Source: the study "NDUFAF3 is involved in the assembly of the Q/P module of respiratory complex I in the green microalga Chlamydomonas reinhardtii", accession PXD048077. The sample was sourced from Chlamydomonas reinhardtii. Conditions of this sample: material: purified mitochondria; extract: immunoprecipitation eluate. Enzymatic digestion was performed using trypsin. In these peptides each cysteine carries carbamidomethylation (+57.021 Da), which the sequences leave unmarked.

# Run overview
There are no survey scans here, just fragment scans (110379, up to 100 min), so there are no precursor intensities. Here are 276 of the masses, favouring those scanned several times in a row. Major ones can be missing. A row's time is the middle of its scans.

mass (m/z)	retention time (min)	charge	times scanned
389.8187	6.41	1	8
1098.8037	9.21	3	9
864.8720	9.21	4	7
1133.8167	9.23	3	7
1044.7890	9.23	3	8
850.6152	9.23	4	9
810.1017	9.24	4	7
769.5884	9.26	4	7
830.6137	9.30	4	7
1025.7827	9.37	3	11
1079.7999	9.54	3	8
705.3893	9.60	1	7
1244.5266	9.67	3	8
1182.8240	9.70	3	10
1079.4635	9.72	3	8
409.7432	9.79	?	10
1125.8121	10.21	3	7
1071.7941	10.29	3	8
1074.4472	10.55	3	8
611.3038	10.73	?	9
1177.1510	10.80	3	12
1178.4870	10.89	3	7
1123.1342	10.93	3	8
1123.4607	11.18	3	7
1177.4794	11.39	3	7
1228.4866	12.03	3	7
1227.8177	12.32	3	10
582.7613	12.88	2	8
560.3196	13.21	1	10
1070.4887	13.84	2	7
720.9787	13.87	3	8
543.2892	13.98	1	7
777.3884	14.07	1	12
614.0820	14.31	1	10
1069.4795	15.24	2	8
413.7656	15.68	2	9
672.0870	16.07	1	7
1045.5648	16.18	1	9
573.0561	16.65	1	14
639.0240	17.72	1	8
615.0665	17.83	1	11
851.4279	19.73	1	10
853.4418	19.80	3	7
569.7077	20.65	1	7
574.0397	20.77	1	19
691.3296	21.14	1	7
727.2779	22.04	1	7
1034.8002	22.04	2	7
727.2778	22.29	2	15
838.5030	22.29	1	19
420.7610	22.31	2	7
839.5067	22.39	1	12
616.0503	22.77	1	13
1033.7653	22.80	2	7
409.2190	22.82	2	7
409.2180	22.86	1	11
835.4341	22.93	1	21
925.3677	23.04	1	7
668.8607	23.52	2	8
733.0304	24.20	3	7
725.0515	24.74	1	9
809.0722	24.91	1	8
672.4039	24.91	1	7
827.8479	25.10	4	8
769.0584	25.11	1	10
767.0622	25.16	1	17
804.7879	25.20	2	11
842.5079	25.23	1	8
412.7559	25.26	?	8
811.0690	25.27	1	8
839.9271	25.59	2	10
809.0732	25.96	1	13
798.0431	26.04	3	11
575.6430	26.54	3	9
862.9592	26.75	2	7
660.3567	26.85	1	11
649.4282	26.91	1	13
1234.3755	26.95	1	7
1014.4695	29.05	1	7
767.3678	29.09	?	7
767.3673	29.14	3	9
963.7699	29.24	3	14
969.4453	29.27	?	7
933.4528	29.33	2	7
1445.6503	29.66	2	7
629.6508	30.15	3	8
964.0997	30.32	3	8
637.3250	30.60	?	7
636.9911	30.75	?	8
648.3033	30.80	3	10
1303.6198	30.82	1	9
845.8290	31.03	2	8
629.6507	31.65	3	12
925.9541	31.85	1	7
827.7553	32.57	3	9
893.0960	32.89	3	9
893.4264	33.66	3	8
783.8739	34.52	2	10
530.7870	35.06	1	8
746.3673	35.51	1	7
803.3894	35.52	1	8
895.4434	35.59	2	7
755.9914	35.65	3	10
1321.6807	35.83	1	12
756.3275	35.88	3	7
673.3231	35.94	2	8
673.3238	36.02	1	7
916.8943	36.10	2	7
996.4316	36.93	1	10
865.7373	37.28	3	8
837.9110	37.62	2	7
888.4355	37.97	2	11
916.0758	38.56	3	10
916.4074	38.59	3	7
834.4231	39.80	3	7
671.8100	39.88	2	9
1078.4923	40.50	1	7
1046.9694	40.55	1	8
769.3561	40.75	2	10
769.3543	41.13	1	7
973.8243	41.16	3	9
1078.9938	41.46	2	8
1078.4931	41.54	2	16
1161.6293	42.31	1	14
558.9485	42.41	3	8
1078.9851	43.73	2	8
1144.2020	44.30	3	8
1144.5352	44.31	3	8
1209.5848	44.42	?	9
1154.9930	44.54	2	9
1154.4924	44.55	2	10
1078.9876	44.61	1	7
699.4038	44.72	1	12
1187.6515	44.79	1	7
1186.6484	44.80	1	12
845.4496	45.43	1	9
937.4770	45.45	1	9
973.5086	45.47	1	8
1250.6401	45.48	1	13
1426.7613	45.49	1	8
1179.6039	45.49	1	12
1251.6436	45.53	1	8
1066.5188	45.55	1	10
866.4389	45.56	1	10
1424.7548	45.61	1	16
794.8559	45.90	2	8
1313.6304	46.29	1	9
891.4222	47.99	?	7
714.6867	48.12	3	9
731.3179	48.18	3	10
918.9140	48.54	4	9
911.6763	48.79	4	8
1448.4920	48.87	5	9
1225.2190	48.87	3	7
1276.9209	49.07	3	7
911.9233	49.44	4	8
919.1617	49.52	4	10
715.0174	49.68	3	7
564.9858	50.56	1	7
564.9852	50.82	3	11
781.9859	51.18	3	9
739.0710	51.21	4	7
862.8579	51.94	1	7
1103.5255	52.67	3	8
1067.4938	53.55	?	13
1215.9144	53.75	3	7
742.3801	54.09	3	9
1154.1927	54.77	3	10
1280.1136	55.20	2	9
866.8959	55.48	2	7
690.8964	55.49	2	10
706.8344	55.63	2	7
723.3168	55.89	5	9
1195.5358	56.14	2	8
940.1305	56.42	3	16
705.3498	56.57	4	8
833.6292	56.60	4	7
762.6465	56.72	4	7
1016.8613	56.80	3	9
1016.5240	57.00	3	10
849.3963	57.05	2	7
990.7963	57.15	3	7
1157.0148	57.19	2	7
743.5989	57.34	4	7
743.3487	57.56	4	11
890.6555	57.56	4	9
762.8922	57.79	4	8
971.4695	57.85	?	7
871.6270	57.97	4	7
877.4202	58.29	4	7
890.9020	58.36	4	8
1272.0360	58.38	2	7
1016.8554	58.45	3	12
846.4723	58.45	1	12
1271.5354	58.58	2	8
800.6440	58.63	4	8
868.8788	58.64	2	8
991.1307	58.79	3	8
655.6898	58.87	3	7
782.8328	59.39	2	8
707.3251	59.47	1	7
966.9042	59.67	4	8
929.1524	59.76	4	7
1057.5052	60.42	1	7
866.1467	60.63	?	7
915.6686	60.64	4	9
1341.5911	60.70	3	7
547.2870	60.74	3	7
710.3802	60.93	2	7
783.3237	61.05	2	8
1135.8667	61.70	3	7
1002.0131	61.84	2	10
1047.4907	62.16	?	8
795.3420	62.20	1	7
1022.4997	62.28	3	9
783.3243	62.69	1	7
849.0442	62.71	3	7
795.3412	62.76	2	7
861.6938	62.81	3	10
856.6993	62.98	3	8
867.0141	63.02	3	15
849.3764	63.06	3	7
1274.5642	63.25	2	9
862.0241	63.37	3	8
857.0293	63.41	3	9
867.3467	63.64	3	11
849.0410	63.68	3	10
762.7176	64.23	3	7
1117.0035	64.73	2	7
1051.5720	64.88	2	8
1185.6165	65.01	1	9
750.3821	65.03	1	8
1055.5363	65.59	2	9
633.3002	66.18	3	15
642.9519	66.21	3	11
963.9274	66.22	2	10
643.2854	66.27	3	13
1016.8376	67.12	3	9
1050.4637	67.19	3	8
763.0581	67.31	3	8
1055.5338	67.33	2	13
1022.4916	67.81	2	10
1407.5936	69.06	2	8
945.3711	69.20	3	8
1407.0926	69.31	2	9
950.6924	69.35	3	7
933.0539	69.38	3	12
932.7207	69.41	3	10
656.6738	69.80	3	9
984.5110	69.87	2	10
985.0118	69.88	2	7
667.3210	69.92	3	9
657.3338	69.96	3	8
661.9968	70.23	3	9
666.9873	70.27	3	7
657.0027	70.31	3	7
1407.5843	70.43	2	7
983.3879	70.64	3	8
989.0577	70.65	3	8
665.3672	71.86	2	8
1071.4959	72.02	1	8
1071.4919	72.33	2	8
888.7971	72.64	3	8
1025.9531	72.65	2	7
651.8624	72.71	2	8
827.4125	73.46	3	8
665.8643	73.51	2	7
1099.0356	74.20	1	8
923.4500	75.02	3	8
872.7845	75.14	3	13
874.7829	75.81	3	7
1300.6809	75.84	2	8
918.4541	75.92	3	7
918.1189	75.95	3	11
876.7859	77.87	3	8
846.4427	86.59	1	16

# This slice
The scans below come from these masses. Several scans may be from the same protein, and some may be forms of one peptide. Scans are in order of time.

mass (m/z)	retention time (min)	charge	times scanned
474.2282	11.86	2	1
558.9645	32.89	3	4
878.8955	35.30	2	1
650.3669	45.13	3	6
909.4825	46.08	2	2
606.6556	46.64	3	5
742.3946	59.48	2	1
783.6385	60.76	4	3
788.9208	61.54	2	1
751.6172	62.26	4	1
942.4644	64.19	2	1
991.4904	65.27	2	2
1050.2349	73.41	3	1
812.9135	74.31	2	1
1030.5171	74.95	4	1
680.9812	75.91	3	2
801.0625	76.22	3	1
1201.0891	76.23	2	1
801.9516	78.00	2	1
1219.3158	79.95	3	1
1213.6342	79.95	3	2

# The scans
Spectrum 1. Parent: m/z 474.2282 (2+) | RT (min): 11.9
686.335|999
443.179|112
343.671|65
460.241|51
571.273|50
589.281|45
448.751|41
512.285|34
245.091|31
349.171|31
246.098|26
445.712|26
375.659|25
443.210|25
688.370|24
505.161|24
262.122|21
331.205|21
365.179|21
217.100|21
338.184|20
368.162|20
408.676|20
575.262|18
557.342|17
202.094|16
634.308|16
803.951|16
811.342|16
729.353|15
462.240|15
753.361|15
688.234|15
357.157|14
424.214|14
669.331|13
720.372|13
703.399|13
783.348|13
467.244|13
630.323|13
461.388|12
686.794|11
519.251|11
Identified fragments: 245.091 (b2-NH3), 262.122 (b2), 343.671 (y6^2), 443.179 (internal-PEES), 443.210 (y4-NH3), 460.241 (y4), 571.273 (y5-H2O), 589.281 (y5), 686.335 (y6), 783.348 (y7-NH3)
Sequences that fit:
  FNPEESPK	probable, 90%
From: Uncharacterized protein (CHLRE_12g511050v5, A8IKR9)

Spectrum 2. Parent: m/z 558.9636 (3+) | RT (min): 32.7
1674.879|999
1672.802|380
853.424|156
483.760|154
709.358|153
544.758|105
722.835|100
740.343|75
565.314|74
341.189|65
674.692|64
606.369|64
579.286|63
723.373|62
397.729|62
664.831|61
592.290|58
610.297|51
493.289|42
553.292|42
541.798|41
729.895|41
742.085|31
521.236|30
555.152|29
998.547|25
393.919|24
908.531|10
Identified fragments: 483.760 (y8^2), 553.292 (p-NH3^3), 592.290 (b6-H2O), 610.297 (b6), 664.831 (b12^2), 709.358 (b7), 729.895 (y13^2), 740.343 (y6), 853.424 (y7)
Sequences that fit:
  DTGKHAVIIYDDLSK	probable, 90%
From: ATP synthase subunit alpha (atpA, Q96550)

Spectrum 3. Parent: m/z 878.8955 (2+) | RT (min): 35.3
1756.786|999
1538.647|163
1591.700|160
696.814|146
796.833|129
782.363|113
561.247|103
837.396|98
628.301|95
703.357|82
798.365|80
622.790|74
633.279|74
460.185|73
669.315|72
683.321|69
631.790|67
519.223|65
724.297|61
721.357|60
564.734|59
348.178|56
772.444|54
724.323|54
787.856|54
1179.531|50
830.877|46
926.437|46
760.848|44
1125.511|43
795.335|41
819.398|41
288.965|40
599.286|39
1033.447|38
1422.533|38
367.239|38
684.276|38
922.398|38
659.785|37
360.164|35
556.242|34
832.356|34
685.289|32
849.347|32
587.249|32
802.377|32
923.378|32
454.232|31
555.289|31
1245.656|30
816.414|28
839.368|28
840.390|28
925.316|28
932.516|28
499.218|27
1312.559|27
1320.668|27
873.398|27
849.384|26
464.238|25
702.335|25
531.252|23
Identified fragments: 561.247 (b5), 633.279 (y5), 696.814 (b12^2), 724.323 (b6), 760.848 (b13^2), 787.856 (b14-NH3^2), 819.398 (b7-H2O), 837.396 (b7), 849.347 (y7), 1179.531 (y10-NH3), 1591.700 (b14), 1756.786 (p)
Sequences that fit:
  TTDKDYIASEHMQAF	secure, 99%
From: NADH:ubiquinone oxidoreductase 30kDa subunit domain-containing protein (CHLRE_07g327400v5, A8IHL3)

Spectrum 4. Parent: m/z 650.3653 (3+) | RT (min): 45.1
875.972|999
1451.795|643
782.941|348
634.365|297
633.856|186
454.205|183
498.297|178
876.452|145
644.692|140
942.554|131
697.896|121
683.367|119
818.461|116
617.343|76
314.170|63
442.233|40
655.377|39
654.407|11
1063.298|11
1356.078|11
Identified fragments: 314.170 (b3), 498.297 (b5), 617.343 (y18^3), 633.856 (y12^2), 644.692 (p-NH3^3), 655.377 (a7), 683.367 (b7), 697.896 (y13^2), 782.941 (y15^2), 818.461 (y16^2), 875.972 (y17^2), 1451.795 (y14)
Sequences that fit:
  VVDALGQPIDGKGPLTNVR	probable, 90%
From: ATP synthase subunit alpha (atpA, Q96550)

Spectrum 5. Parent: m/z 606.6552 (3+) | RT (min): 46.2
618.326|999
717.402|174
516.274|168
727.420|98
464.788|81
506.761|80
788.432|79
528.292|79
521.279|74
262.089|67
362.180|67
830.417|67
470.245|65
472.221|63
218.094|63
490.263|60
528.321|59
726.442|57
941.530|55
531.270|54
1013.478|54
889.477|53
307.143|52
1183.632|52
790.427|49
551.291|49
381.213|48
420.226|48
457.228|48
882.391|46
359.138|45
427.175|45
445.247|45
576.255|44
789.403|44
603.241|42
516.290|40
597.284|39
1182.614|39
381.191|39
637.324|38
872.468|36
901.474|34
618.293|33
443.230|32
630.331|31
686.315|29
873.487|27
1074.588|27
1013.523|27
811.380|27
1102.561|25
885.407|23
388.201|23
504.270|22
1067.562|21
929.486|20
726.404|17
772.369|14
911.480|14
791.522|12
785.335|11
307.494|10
Identified fragments: 307.143 (y2), 388.201 (internal-KVC), 420.226 (y3), 445.247 (y8^2), 470.245 (b4-NH3), 506.761 (b9-H2O^2), 521.279 (y4), 551.291 (b10^2), 618.326 (y5), 717.402 (y6), 788.432 (y7), 830.417 (b7), 872.468 (y8-NH3), 889.477 (y8), 911.480 (b8-H2O), 929.486 (b8), 1013.478 (b9-NH3), 1182.614 (b11-H2O), 1183.632 (b11-NH3)
Sequences that fit:
  VKVCVDEVTAVPTLCK	secure, 99%
From: NADH:ubiquinone oxidoreductase 30kDa subunit domain-containing protein (CHLRE_07g327400v5, A8IHL3)

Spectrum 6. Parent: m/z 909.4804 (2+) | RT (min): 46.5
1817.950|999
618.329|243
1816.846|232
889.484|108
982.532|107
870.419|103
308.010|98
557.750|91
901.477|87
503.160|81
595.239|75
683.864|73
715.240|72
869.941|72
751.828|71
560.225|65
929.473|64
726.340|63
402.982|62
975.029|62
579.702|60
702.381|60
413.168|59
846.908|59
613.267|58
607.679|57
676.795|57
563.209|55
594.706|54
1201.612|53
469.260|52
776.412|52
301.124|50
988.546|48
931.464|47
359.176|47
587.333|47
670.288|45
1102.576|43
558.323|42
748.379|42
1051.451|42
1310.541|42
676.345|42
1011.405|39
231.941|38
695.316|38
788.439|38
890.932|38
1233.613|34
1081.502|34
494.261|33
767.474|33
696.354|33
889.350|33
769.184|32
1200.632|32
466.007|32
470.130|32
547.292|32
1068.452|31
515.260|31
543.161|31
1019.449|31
Same neutral mass as scan 5, at another charge and at about the same time. Shared peaks include that scan's b8, y5, y7 and y8.
Identified fragments: 469.260 (b4-H2O), 618.329 (y5), 788.439 (y7), 889.484 (y8), 901.477 (a8), 929.473 (b8), 988.546 (y9), 1200.632 (b11), 1817.950 (p)
Sequences that fit:
  VKVCVDEVTAVPTLCK	probable, 90%
From: NADH:ubiquinone oxidoreductase 30kDa subunit domain-containing protein (CHLRE_07g327400v5, A8IHL3)

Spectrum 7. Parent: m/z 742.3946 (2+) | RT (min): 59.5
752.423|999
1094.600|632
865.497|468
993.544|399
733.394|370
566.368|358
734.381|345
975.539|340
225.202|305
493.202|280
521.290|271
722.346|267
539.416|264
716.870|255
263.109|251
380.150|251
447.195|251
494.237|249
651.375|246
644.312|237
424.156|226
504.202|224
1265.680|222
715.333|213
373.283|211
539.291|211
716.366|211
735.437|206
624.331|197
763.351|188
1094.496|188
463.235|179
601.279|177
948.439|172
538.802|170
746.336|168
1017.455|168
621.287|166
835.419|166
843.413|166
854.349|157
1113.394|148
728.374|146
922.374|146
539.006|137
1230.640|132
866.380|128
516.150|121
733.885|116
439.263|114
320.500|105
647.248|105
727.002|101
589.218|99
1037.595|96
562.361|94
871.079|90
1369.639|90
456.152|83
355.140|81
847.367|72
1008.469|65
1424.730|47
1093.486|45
Identified fragments: 373.283 (y3), 538.802 (y9-H2O^2), 539.291 (y9-NH3^2), 601.279 (b6-H2O), 624.331 (y11-H2O^2), 651.375 (y5), 715.333 (b7-NH3), 733.394 (p-H2O^2), 733.885 (p-NH3^2), 752.423 (y6), 865.497 (y7), 948.439 (b9), 975.539 (y8-H2O), 993.544 (y8), 1093.486 (b10-H2O), 1094.496 (b10-NH3), 1094.600 (y9), 1265.680 (y11)
Sequences that fit:
  AFGNTQLTDYIIK	secure, 99%
From: NADH:ubiquinone oxidoreductase 30kDa subunit domain-containing protein (CHLRE_07g327400v5, A8IHL3)

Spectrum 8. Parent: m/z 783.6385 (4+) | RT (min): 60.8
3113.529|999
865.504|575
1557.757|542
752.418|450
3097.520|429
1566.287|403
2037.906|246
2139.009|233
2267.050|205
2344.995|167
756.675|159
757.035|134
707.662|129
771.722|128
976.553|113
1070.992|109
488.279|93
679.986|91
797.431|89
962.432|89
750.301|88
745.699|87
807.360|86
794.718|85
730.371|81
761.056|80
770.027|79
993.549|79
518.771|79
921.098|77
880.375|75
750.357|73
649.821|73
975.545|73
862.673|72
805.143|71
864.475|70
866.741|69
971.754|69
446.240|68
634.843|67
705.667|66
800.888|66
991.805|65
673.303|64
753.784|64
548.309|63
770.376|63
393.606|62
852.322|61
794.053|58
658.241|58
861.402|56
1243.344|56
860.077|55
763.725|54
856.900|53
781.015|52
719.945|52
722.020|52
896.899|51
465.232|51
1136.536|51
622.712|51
Compared with scan 7, this peptide measures about 1647.75 Da heavier. Shared peaks include that scan's y6, y7 and y8.
Identified fragments: 488.279 (y8-H2O^2), 518.771 (b9^2), 679.986 (b18^3), 752.418 (y6), 794.053 (b21^3), 797.431 (y14-H2O^2), 865.504 (y7), 962.432 (b17^2), 975.545 (y8-H2O), 976.553 (y8-NH3), 993.549 (y8), 2037.906 (b18), 2139.009 (b19), 2267.050 (b20)
Sequences that fit:
  KTTDKDYIASEHMQAFGNTQLTDYIIK	uncertain, 60%
From: NADH:ubiquinone oxidoreductase 30kDa subunit domain-containing protein (CHLRE_07g327400v5, A8IHL3), if the peptide is right

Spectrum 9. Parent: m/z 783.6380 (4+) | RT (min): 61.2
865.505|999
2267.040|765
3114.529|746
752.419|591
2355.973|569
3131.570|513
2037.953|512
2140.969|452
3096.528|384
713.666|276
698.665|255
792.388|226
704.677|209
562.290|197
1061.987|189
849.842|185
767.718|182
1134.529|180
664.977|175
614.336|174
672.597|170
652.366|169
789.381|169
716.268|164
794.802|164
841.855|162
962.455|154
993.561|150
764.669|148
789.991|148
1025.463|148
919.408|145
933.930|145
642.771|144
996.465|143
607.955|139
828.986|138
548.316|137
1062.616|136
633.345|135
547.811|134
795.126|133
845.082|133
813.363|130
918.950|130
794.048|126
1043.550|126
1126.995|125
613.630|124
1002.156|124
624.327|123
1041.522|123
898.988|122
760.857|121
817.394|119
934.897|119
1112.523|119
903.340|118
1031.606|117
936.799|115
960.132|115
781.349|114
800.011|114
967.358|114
Against scan 7, this peptide measures about 1647.75 Da heavier. The peaks in common include that scan's y6, y7 and y8.
Identified fragments: 547.811 (y9^2), 548.316 (y9^2 isotope), 562.290 (b10^2), 624.327 (y11-H2O^2), 633.345 (y11^2), 713.666 (b19^3), 752.419 (y6), 760.857 (b13^2), 794.048 (b21^3), 865.505 (y7), 933.930 (b16^2), 962.455 (b17^2), 993.561 (y8), 2037.953 (b18), 2267.040 (b20)
Sequences that fit:
  KTTDKDYIASEHMQAFGNTQLTDYIIK	probable, 90%
From: NADH:ubiquinone oxidoreductase 30kDa subunit domain-containing protein (CHLRE_07g327400v5, A8IHL3)

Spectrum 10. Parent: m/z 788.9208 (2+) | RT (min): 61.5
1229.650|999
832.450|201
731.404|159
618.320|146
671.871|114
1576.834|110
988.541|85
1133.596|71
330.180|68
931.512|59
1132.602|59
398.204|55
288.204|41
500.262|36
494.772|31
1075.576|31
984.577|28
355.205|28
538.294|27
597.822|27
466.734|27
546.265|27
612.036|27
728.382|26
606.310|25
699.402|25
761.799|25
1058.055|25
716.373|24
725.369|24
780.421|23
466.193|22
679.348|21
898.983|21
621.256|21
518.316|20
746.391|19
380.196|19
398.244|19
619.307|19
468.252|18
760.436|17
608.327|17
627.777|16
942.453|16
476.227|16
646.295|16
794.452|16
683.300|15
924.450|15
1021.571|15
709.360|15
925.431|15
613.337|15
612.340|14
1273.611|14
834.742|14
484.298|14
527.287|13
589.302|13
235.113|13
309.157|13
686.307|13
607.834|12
Identified fragments: 288.204 (y2), 330.180 (b3-H2O), 398.204 (internal-PGSGV), 494.772 (y9^2), 538.294 (y10^2), 589.302 (b6), 618.320 (y5), 671.871 (y13^2), 731.404 (y6), 832.450 (y7), 931.512 (y8), 988.541 (y9), 1075.576 (y10), 1132.602 (y11), 1133.596 (y11 isotope), 1229.650 (y12), 1576.834 (p)
Sequences that fit:
  FSLPGSGVTLSQDLR	secure, 99%
From: Radial spoke head protein 9 homolog (RSP9, Q27YU5)

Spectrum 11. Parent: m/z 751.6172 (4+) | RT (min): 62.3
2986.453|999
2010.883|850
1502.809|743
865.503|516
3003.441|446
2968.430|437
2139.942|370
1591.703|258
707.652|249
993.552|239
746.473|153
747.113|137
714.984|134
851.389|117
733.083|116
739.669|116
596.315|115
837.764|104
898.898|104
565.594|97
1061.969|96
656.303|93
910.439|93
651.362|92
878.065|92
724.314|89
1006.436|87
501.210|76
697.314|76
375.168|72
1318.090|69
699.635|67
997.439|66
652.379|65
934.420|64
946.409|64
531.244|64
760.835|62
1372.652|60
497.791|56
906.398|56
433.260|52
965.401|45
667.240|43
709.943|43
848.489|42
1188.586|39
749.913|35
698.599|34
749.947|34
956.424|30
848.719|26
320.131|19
Compared with scan 3, this peptide measures about 1246.66 Da heavier. Recurring here: that scan's b6, b13^2 and b14.
Identified fragments: 433.260 (y7^2), 531.244 (b14^3), 596.315 (y10-NH3^2), 651.362 (y5), 724.314 (b6), 747.113 (p-H2O^4), 760.835 (b13^2), 848.489 (y7-NH3), 865.503 (y7), 946.409 (b17-H2O^2), 993.552 (y8), 997.439 (b18-NH3^2), 1372.652 (b24^2), 1591.703 (b14), 2010.883 (b18), 3003.441 (p)
Sequences that fit:
  TTDKDYIASEHMQAFGNTQLTDYIIK	probable, 90%
From: NADH:ubiquinone oxidoreductase 30kDa subunit domain-containing protein (CHLRE_07g327400v5, A8IHL3)

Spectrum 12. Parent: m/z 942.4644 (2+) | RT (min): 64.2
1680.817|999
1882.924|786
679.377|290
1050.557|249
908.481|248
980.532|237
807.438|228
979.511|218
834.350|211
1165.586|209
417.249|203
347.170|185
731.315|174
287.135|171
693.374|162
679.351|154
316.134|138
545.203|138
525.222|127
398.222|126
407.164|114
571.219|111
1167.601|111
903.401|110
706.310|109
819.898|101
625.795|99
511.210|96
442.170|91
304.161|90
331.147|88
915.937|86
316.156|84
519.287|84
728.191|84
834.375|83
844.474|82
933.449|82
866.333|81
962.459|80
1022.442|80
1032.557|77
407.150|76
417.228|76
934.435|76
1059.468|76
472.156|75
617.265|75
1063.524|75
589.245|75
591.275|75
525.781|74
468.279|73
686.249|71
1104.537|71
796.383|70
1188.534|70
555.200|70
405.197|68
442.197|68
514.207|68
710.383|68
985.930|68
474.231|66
Identified fragments: 287.135 (y2-NH3), 304.161 (y2), 347.170 (b3), 417.249 (y3), 525.781 (y9^2), 679.377 (y5), 807.438 (y6), 908.481 (y7), 933.449 (p-H2O^2), 979.511 (y8), 1032.557 (y9-H2O), 1050.557 (y9), 1059.468 (b11-H2O), 1165.586 (y10)
Sequences that fit:
  AQFGSDLDAATQYVLER	secure, 99%
From: ATP synthase subunit alpha (atpA, Q96550)

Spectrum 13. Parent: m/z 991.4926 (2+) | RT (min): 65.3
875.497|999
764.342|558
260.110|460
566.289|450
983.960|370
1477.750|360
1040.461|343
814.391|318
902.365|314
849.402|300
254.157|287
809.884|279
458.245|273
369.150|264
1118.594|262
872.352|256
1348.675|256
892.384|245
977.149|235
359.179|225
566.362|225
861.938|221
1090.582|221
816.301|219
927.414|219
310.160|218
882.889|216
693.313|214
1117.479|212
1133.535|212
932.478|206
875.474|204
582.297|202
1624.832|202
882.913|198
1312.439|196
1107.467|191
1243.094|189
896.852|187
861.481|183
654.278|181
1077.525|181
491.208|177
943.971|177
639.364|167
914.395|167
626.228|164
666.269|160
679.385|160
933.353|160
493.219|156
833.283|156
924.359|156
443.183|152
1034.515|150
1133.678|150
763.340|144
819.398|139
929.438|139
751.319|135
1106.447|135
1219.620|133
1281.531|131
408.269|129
Identified fragments: 260.110 (b2), 359.179 (b3), 566.289 (y4), 679.385 (y5), 763.340 (b6), 861.938 (y14^2), 875.497 (y7), 892.384 (b7), 1090.582 (y9), 1107.467 (b9), 1219.620 (y10), 1348.675 (y11)
Sequences that fit:
  MQVFQEESQPVIDYLR	secure, 99%
From: Guanylate kinase 1 (CHLRE_08g377350v5, A0A2K3DHS7)

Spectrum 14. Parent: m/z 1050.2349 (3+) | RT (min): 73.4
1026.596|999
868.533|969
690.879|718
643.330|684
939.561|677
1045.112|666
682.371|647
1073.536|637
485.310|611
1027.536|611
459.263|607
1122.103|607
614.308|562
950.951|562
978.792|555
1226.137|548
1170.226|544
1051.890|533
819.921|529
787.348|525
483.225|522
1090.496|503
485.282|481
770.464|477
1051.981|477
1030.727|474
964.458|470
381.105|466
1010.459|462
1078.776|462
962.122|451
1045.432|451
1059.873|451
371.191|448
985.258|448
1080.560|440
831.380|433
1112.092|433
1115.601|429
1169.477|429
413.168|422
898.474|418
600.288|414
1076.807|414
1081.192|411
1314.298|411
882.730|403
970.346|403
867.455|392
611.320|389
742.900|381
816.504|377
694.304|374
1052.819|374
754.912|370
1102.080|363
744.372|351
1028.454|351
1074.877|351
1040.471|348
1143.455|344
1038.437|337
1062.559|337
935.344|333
Identified fragments: 485.310 (y5), 643.330 (b6), 742.900 (b14^2), 744.372 (b7), 754.912 (y17^2), 868.533 (y10), 939.561 (y11), 1026.596 (y12), 1102.080 (y24-H2O^2), 1226.137 (b25^2)
Sequences that fit:
  TIVDDVTIAVEKAEGVEPGQASAVAAAAPLGAK	probable, 90%
From: Phototropin (PHOT, Q8LPD9)

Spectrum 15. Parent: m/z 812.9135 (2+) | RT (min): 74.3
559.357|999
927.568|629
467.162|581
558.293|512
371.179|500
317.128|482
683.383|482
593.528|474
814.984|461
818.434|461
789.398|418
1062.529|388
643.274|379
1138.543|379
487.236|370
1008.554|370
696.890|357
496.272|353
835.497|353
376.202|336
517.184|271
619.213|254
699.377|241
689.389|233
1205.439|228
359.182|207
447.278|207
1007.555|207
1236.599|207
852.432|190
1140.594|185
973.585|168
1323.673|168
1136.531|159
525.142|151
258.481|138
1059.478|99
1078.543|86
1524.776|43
Identified fragments: 487.236 (b5), 559.357 (y5), 835.497 (y7), 1007.555 (y9), 1323.673 (y12)
Sequences that fit:
  AVMGQMGDYLLSALR	probable, 90%
From: Bacterial surface antigen (D15) domain-containing protein (CHLRE_06g308900v5, A0A2K3DRJ6)

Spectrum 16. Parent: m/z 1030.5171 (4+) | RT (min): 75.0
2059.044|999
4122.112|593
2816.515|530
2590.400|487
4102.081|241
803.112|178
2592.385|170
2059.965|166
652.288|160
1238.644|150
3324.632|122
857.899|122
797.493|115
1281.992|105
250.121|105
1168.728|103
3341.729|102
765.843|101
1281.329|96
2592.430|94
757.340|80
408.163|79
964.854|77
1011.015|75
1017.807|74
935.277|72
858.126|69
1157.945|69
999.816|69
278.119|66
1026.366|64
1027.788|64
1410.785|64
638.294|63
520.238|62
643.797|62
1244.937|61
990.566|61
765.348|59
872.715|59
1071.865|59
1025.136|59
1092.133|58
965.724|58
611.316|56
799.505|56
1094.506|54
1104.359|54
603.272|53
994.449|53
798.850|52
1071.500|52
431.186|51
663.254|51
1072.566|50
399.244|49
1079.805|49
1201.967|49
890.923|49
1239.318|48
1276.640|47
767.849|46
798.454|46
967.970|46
Identified fragments: 250.121 (a2), 278.119 (b2), 399.244 (y7^2), 520.238 (b4), 652.288 (b11^2), 765.348 (b13^2), 765.843 (b13^2 isotope), 797.493 (y7), 990.566 (y17^2), 1244.937 (b33^3), 1281.329 (y34^3), 2590.400 (y23), 2816.515 (y25), 3341.729 (y30)
Sequences that fit:
  NYELEEKDPNAPEPSPEAEEEVKPLVFQIPELAVLR	uncertain, 60%
From: Radial spoke head protein 9 homolog (RSP9, Q27YU5), if the peptide is right

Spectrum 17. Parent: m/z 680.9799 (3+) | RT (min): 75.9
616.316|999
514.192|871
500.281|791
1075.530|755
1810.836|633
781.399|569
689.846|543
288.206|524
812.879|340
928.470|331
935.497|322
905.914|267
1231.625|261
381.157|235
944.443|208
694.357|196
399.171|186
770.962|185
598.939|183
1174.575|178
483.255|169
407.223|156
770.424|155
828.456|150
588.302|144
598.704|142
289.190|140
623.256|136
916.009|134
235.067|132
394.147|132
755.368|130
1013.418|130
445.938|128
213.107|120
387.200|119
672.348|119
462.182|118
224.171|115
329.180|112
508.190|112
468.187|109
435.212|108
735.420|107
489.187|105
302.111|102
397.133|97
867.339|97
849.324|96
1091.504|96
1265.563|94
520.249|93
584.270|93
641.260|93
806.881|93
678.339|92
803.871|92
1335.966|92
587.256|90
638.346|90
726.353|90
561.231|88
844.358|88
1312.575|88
Identified fragments: 288.206 (y2), 302.111 (internal-WD), 399.171 (b3-H2O), 483.255 (y4-NH3), 500.281 (y4), 514.192 (b4-H2O), 616.316 (y11^2), 689.846 (y12^2), 694.357 (y6), 755.368 (y13^2), 781.399 (y7), 803.871 (y14-H2O^2), 812.879 (y14^2), 849.324 (b7-H2O), 867.339 (b7), 905.914 (y15^2), 928.470 (y8), 1075.530 (y9), 1231.625 (y11), 1810.836 (y15)
Sequences that fit:
  ETWDMFGVFFSGHPDLR	secure, 99%
From: NADH:ubiquinone oxidoreductase 30kDa subunit domain-containing protein (CHLRE_07g327400v5, A8IHL3)

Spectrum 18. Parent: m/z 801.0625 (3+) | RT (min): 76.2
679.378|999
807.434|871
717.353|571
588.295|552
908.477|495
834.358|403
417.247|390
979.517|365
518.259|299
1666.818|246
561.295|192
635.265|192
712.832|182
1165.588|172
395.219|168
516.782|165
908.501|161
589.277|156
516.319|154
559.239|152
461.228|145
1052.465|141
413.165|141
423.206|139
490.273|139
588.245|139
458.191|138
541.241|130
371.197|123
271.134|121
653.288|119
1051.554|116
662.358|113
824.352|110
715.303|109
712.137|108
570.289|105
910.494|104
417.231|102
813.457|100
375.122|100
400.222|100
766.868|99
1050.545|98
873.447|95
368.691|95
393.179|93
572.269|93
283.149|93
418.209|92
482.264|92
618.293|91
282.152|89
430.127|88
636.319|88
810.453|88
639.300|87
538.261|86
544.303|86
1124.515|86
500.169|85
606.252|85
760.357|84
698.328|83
Against scan 12, the neutral mass is about 517.25 Da heavier. Shared peaks include scan 12's y3, y5, y6, y7, y8, y9 and y10.
Identified fragments: 371.197 (b4), 393.179 (internal-TQY), 395.219 (y6-H2O^2), 400.222 (y3-NH3), 417.247 (y3), 418.209 (internal-AFAQ), 490.273 (y8^2), 516.319 (y4), 516.782 (y9-H2O^2), 518.259 (b5), 662.358 (y5-NH3), 679.378 (y5), 717.353 (b7), 807.434 (y6), 908.477 (y7), 979.517 (y8), 1050.545 (y9), 1051.554 (y9 isotope), 1165.588 (y10), 1666.818 (y15-H2O)
Sequences that fit:
  EVAAFAQFGSDLDAATQYVLER	secure, 99%
From: ATP synthase subunit alpha (atpA, Q96550)

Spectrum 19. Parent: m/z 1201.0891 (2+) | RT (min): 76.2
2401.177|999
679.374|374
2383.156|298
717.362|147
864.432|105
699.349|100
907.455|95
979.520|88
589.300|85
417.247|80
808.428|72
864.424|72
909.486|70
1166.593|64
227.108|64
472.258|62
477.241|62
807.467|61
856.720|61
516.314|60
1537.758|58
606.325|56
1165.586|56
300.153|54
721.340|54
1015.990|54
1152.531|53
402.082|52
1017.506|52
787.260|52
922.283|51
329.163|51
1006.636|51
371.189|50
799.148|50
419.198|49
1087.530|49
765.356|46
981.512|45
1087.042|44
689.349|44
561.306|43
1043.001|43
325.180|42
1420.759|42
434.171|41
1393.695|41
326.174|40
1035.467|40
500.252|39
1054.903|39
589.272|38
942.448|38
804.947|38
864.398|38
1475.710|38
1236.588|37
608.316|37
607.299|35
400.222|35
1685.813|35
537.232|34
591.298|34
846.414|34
The same neutral mass as scan 18, at another charge and at about the same time. Recurring here: scan 18's b4, b7, y3, y4, y5, y8 and y10.
Identified fragments: 300.153 (b3), 371.189 (b4), 400.222 (y3-NH3), 417.247 (y3), 500.252 (b5-H2O), 516.314 (y4), 561.306 (a6), 589.300 (b6), 679.374 (y5), 699.349 (b7-H2O), 717.362 (b7), 846.414 (b8-H2O), 864.424 (b8), 942.448 (y17^2), 979.520 (y8), 1015.990 (y18^2), 1043.001 (y19-NH3^2), 1087.042 (y20^2), 1165.586 (y10), 1166.593 (y10 isotope), 1236.588 (b12), 1393.695 (y12), 1537.758 (y14), 2401.177 (p)
Sequences that fit:
  EVAAFAQFGSDLDAATQYVLER	secure, 99%
From: ATP synthase subunit alpha (atpA, Q96550)

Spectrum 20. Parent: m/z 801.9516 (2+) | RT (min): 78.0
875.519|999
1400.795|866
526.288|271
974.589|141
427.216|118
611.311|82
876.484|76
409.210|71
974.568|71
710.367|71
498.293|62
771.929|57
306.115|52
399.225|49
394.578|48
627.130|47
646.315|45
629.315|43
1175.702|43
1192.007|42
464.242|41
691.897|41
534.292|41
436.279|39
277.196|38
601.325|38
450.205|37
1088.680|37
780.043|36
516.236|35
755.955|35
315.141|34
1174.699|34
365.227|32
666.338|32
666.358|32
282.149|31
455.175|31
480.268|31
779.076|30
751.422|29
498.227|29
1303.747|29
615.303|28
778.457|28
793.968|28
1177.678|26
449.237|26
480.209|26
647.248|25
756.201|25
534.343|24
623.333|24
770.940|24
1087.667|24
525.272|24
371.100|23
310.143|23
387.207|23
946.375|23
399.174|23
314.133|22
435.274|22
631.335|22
Identified fragments: 282.149 (b3-H2O), 314.133 (internal-PES), 427.216 (internal-PESL), 435.274 (y3), 498.227 (b5-H2O), 516.236 (b5), 526.288 (internal-PESLV), 534.343 (y4), 611.311 (b6-H2O), 629.315 (b6), 691.897 (y12-H2O^2), 710.367 (b7-H2O), 751.422 (y13^2), 778.457 (y6), 875.519 (y7), 974.589 (y8), 1087.667 (y9), 1174.699 (y10), 1175.702 (y10 isotope), 1303.747 (y11), 1400.795 (y12)
Sequences that fit:
  TTPESLVPLMVFLR	secure, 99%
From: NADH:ubiquinone oxidoreductase 30kDa subunit domain-containing protein (CHLRE_07g327400v5, A8IHL3)

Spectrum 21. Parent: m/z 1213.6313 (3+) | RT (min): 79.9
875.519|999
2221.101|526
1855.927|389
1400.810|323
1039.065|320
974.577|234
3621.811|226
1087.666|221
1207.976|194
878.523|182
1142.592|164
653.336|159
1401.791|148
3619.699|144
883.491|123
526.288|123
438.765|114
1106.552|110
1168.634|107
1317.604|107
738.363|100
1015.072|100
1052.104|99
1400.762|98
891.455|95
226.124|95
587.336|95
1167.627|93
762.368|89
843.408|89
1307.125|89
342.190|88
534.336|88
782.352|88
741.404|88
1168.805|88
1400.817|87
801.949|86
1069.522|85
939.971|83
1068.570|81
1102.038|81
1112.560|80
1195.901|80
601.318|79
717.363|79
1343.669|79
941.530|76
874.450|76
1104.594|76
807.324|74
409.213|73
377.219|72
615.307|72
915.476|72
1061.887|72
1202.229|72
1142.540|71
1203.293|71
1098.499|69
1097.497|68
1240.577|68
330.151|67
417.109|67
Relative to scan 20, the neutral mass is about 2035.98 Da heavier. Recurring here: scan 20's y4, y7, y8, y9 and y12.
Identified fragments: 526.288 (internal-PESLV), 534.336 (y4), 738.363 (b8-H2O), 801.949 (y14^2), 843.408 (b9), 875.519 (y7), 883.491 (y15^2), 974.577 (y8), 1039.065 (y18^2), 1087.666 (y9), 1142.592 (b12), 1167.627 (y20^2), 1207.976 (p-NH3^3), 1400.810 (y12), 1855.927 (b18-H2O), 2221.101 (b21-H2O)
Sequences that fit:
  MAVTGPAQSSVLYQEPTIYTTPESLVPLMVFLR	probable, 90%
From: NADH:ubiquinone oxidoreductase 30kDa subunit domain-containing protein (CHLRE_07g327400v5, A8IHL3)

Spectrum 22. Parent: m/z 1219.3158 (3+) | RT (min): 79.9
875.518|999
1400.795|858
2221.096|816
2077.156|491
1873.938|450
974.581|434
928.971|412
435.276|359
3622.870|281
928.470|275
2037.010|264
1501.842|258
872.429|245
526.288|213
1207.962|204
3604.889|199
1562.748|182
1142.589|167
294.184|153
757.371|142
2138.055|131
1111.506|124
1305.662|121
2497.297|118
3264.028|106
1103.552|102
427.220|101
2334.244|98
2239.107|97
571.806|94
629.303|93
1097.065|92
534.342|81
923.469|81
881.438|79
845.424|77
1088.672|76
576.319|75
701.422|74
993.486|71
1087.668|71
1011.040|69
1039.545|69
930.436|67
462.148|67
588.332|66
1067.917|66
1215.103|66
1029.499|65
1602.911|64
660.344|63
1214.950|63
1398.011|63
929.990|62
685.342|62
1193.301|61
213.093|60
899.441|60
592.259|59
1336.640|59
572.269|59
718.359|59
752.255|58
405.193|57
Identified fragments: 427.220 (internal-PESL), 435.276 (y3), 526.288 (internal-PESLV), 534.342 (y4), 875.518 (y7), 930.436 (b10), 974.581 (y8), 1029.499 (b11), 1087.668 (y9), 1088.672 (y9 isotope), 1142.589 (b12), 1305.662 (b13), 1400.795 (y12), 1501.842 (y13), 1562.748 (b15), 1602.911 (y14)
Sequences that fit:
  MAVTGPAQSSVLYQEP[Oxidation]TIYTTPESLVPLMVFLR with an M+1 precursor	uncertain, 55%
From: NADH:ubiquinone oxidoreductase 30kDa subunit domain-containing protein (CHLRE_07g327400v5, A8IHL3), if the peptide is right

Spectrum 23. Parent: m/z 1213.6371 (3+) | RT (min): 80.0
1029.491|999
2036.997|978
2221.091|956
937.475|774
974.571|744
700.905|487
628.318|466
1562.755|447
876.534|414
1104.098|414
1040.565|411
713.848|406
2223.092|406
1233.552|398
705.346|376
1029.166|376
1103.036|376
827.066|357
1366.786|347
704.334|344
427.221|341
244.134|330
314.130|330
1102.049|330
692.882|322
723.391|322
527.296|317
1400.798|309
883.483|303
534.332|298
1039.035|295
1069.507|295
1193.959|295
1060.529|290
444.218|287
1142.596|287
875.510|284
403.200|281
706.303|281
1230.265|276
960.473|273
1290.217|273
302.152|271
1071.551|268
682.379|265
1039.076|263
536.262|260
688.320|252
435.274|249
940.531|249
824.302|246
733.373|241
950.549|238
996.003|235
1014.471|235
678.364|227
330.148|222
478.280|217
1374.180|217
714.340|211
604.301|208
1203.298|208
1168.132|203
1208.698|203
Same precursor as scan 21 and at about the same time. Recurring here: that scan's b12, y4, y7, y8, y12, y15^2 and y18^2.
Identified fragments: 302.152 (b3), 403.200 (b4), 427.221 (internal-PESL), 435.274 (y3), 534.332 (y4), 628.318 (b7), 700.905 (y12^2), 875.510 (y7), 883.483 (y15^2), 974.571 (y8), 1029.491 (b11), 1039.076 (y18^2), 1142.596 (b12), 1400.798 (y12), 1562.755 (b15), 2036.997 (b19), 2221.091 (b21-H2O)
Sequences that fit:
  MAVTGPAQSSVLYQEPTIYTTPESLVPLMVFLR	probable, 90%
From: NADH:ubiquinone oxidoreductase 30kDa subunit domain-containing protein (CHLRE_07g327400v5, A8IHL3)

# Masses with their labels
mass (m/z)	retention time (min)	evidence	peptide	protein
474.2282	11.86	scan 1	FNPEESPK	Uncharacterized protein (A8IKR9)
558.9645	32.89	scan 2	DTGKHAVIIYDDLSK	atpA
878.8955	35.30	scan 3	TTDKDYIASEHMQAF	NADH:ubiquinone oxidoreductase 30kDa subunit domain-containing protein (A8IHL3)
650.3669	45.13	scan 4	VVDALGQPIDGKGPLTNVR	atpA
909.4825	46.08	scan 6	VKVCVDEVTAVPTLCK	NADH:ubiquinone oxidoreductase 30kDa subunit domain-containing protein (A8IHL3)
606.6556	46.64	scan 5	VKVCVDEVTAVPTLCK	NADH:ubiquinone oxidoreductase 30kDa subunit domain-containing protein (A8IHL3)
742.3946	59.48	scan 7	AFGNTQLTDYIIK	NADH:ubiquinone oxidoreductase 30kDa subunit domain-containing protein (A8IHL3)
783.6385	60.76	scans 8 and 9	KTTDKDYIASEHMQAFGNTQLTDYIIK	NADH:ubiquinone oxidoreductase 30kDa subunit domain-containing protein (A8IHL3)
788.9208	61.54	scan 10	FSLPGSGVTLSQDLR	RSP9
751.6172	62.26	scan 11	TTDKDYIASEHMQAFGNTQLTDYIIK	NADH:ubiquinone oxidoreductase 30kDa subunit domain-containing protein (A8IHL3)
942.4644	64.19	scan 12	AQFGSDLDAATQYVLER	atpA
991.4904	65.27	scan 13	MQVFQEESQPVIDYLR	Guanylate kinase 1 (A0A2K3DHS7)
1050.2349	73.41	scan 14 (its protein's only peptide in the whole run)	TIVDDVTIAVEKAEGVEPGQASAVAAAAPLGAK	PHOT (rests on one peptide)
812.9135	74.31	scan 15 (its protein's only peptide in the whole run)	AVMGQMGDYLLSALR	Bacterial surface antigen (D15) domain-containing protein (A0A2K3DRJ6) (rests on one peptide)
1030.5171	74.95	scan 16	NYELEEKDPNAPEPSPEAEEEVKPLVFQIPELAVLR (uncertain)	RSP9, if the peptide is right
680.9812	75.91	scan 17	ETWDMFGVFFSGHPDLR	NADH:ubiquinone oxidoreductase 30kDa subunit domain-containing protein (A8IHL3)
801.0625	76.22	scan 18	EVAAFAQFGSDLDAATQYVLER	atpA
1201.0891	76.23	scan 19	EVAAFAQFGSDLDAATQYVLER	atpA
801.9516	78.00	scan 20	TTPESLVPLMVFLR	NADH:ubiquinone oxidoreductase 30kDa subunit domain-containing protein (A8IHL3)
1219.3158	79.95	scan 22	MAVTGPAQSSVLYQEP[Oxidation]TIYTTPESLVPLMVFLR with an M+1 precursor (uncertain)	NADH:ubiquinone oxidoreductase 30kDa subunit domain-containing protein (A8IHL3), if the peptide is right
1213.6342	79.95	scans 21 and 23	MAVTGPAQSSVLYQEPTIYTTPESLVPLMVFLR	NADH:ubiquinone oxidoreductase 30kDa subunit domain-containing protein (A8IHL3)

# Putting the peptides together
- Scans 2, 4, 12, 18 and 19: 4 peptides of ATP synthase subunit alpha (atpA, Q96550). These scans cover residues 170-188, 322-336 and 462-483 of its 569 residues.
- Scans 3, 5, 6, 7, 9, 11, 17, 20, 21 and 23: 8 peptides of NADH:ubiquinone oxidoreductase 30kDa subunit domain-containing protein (CHLRE_07g327400v5, A8IHL3). These scans cover residues 73-99, 107-139, 181-196 and 207-223 of its 282 residues. Scans 8 and 22 may belong here too.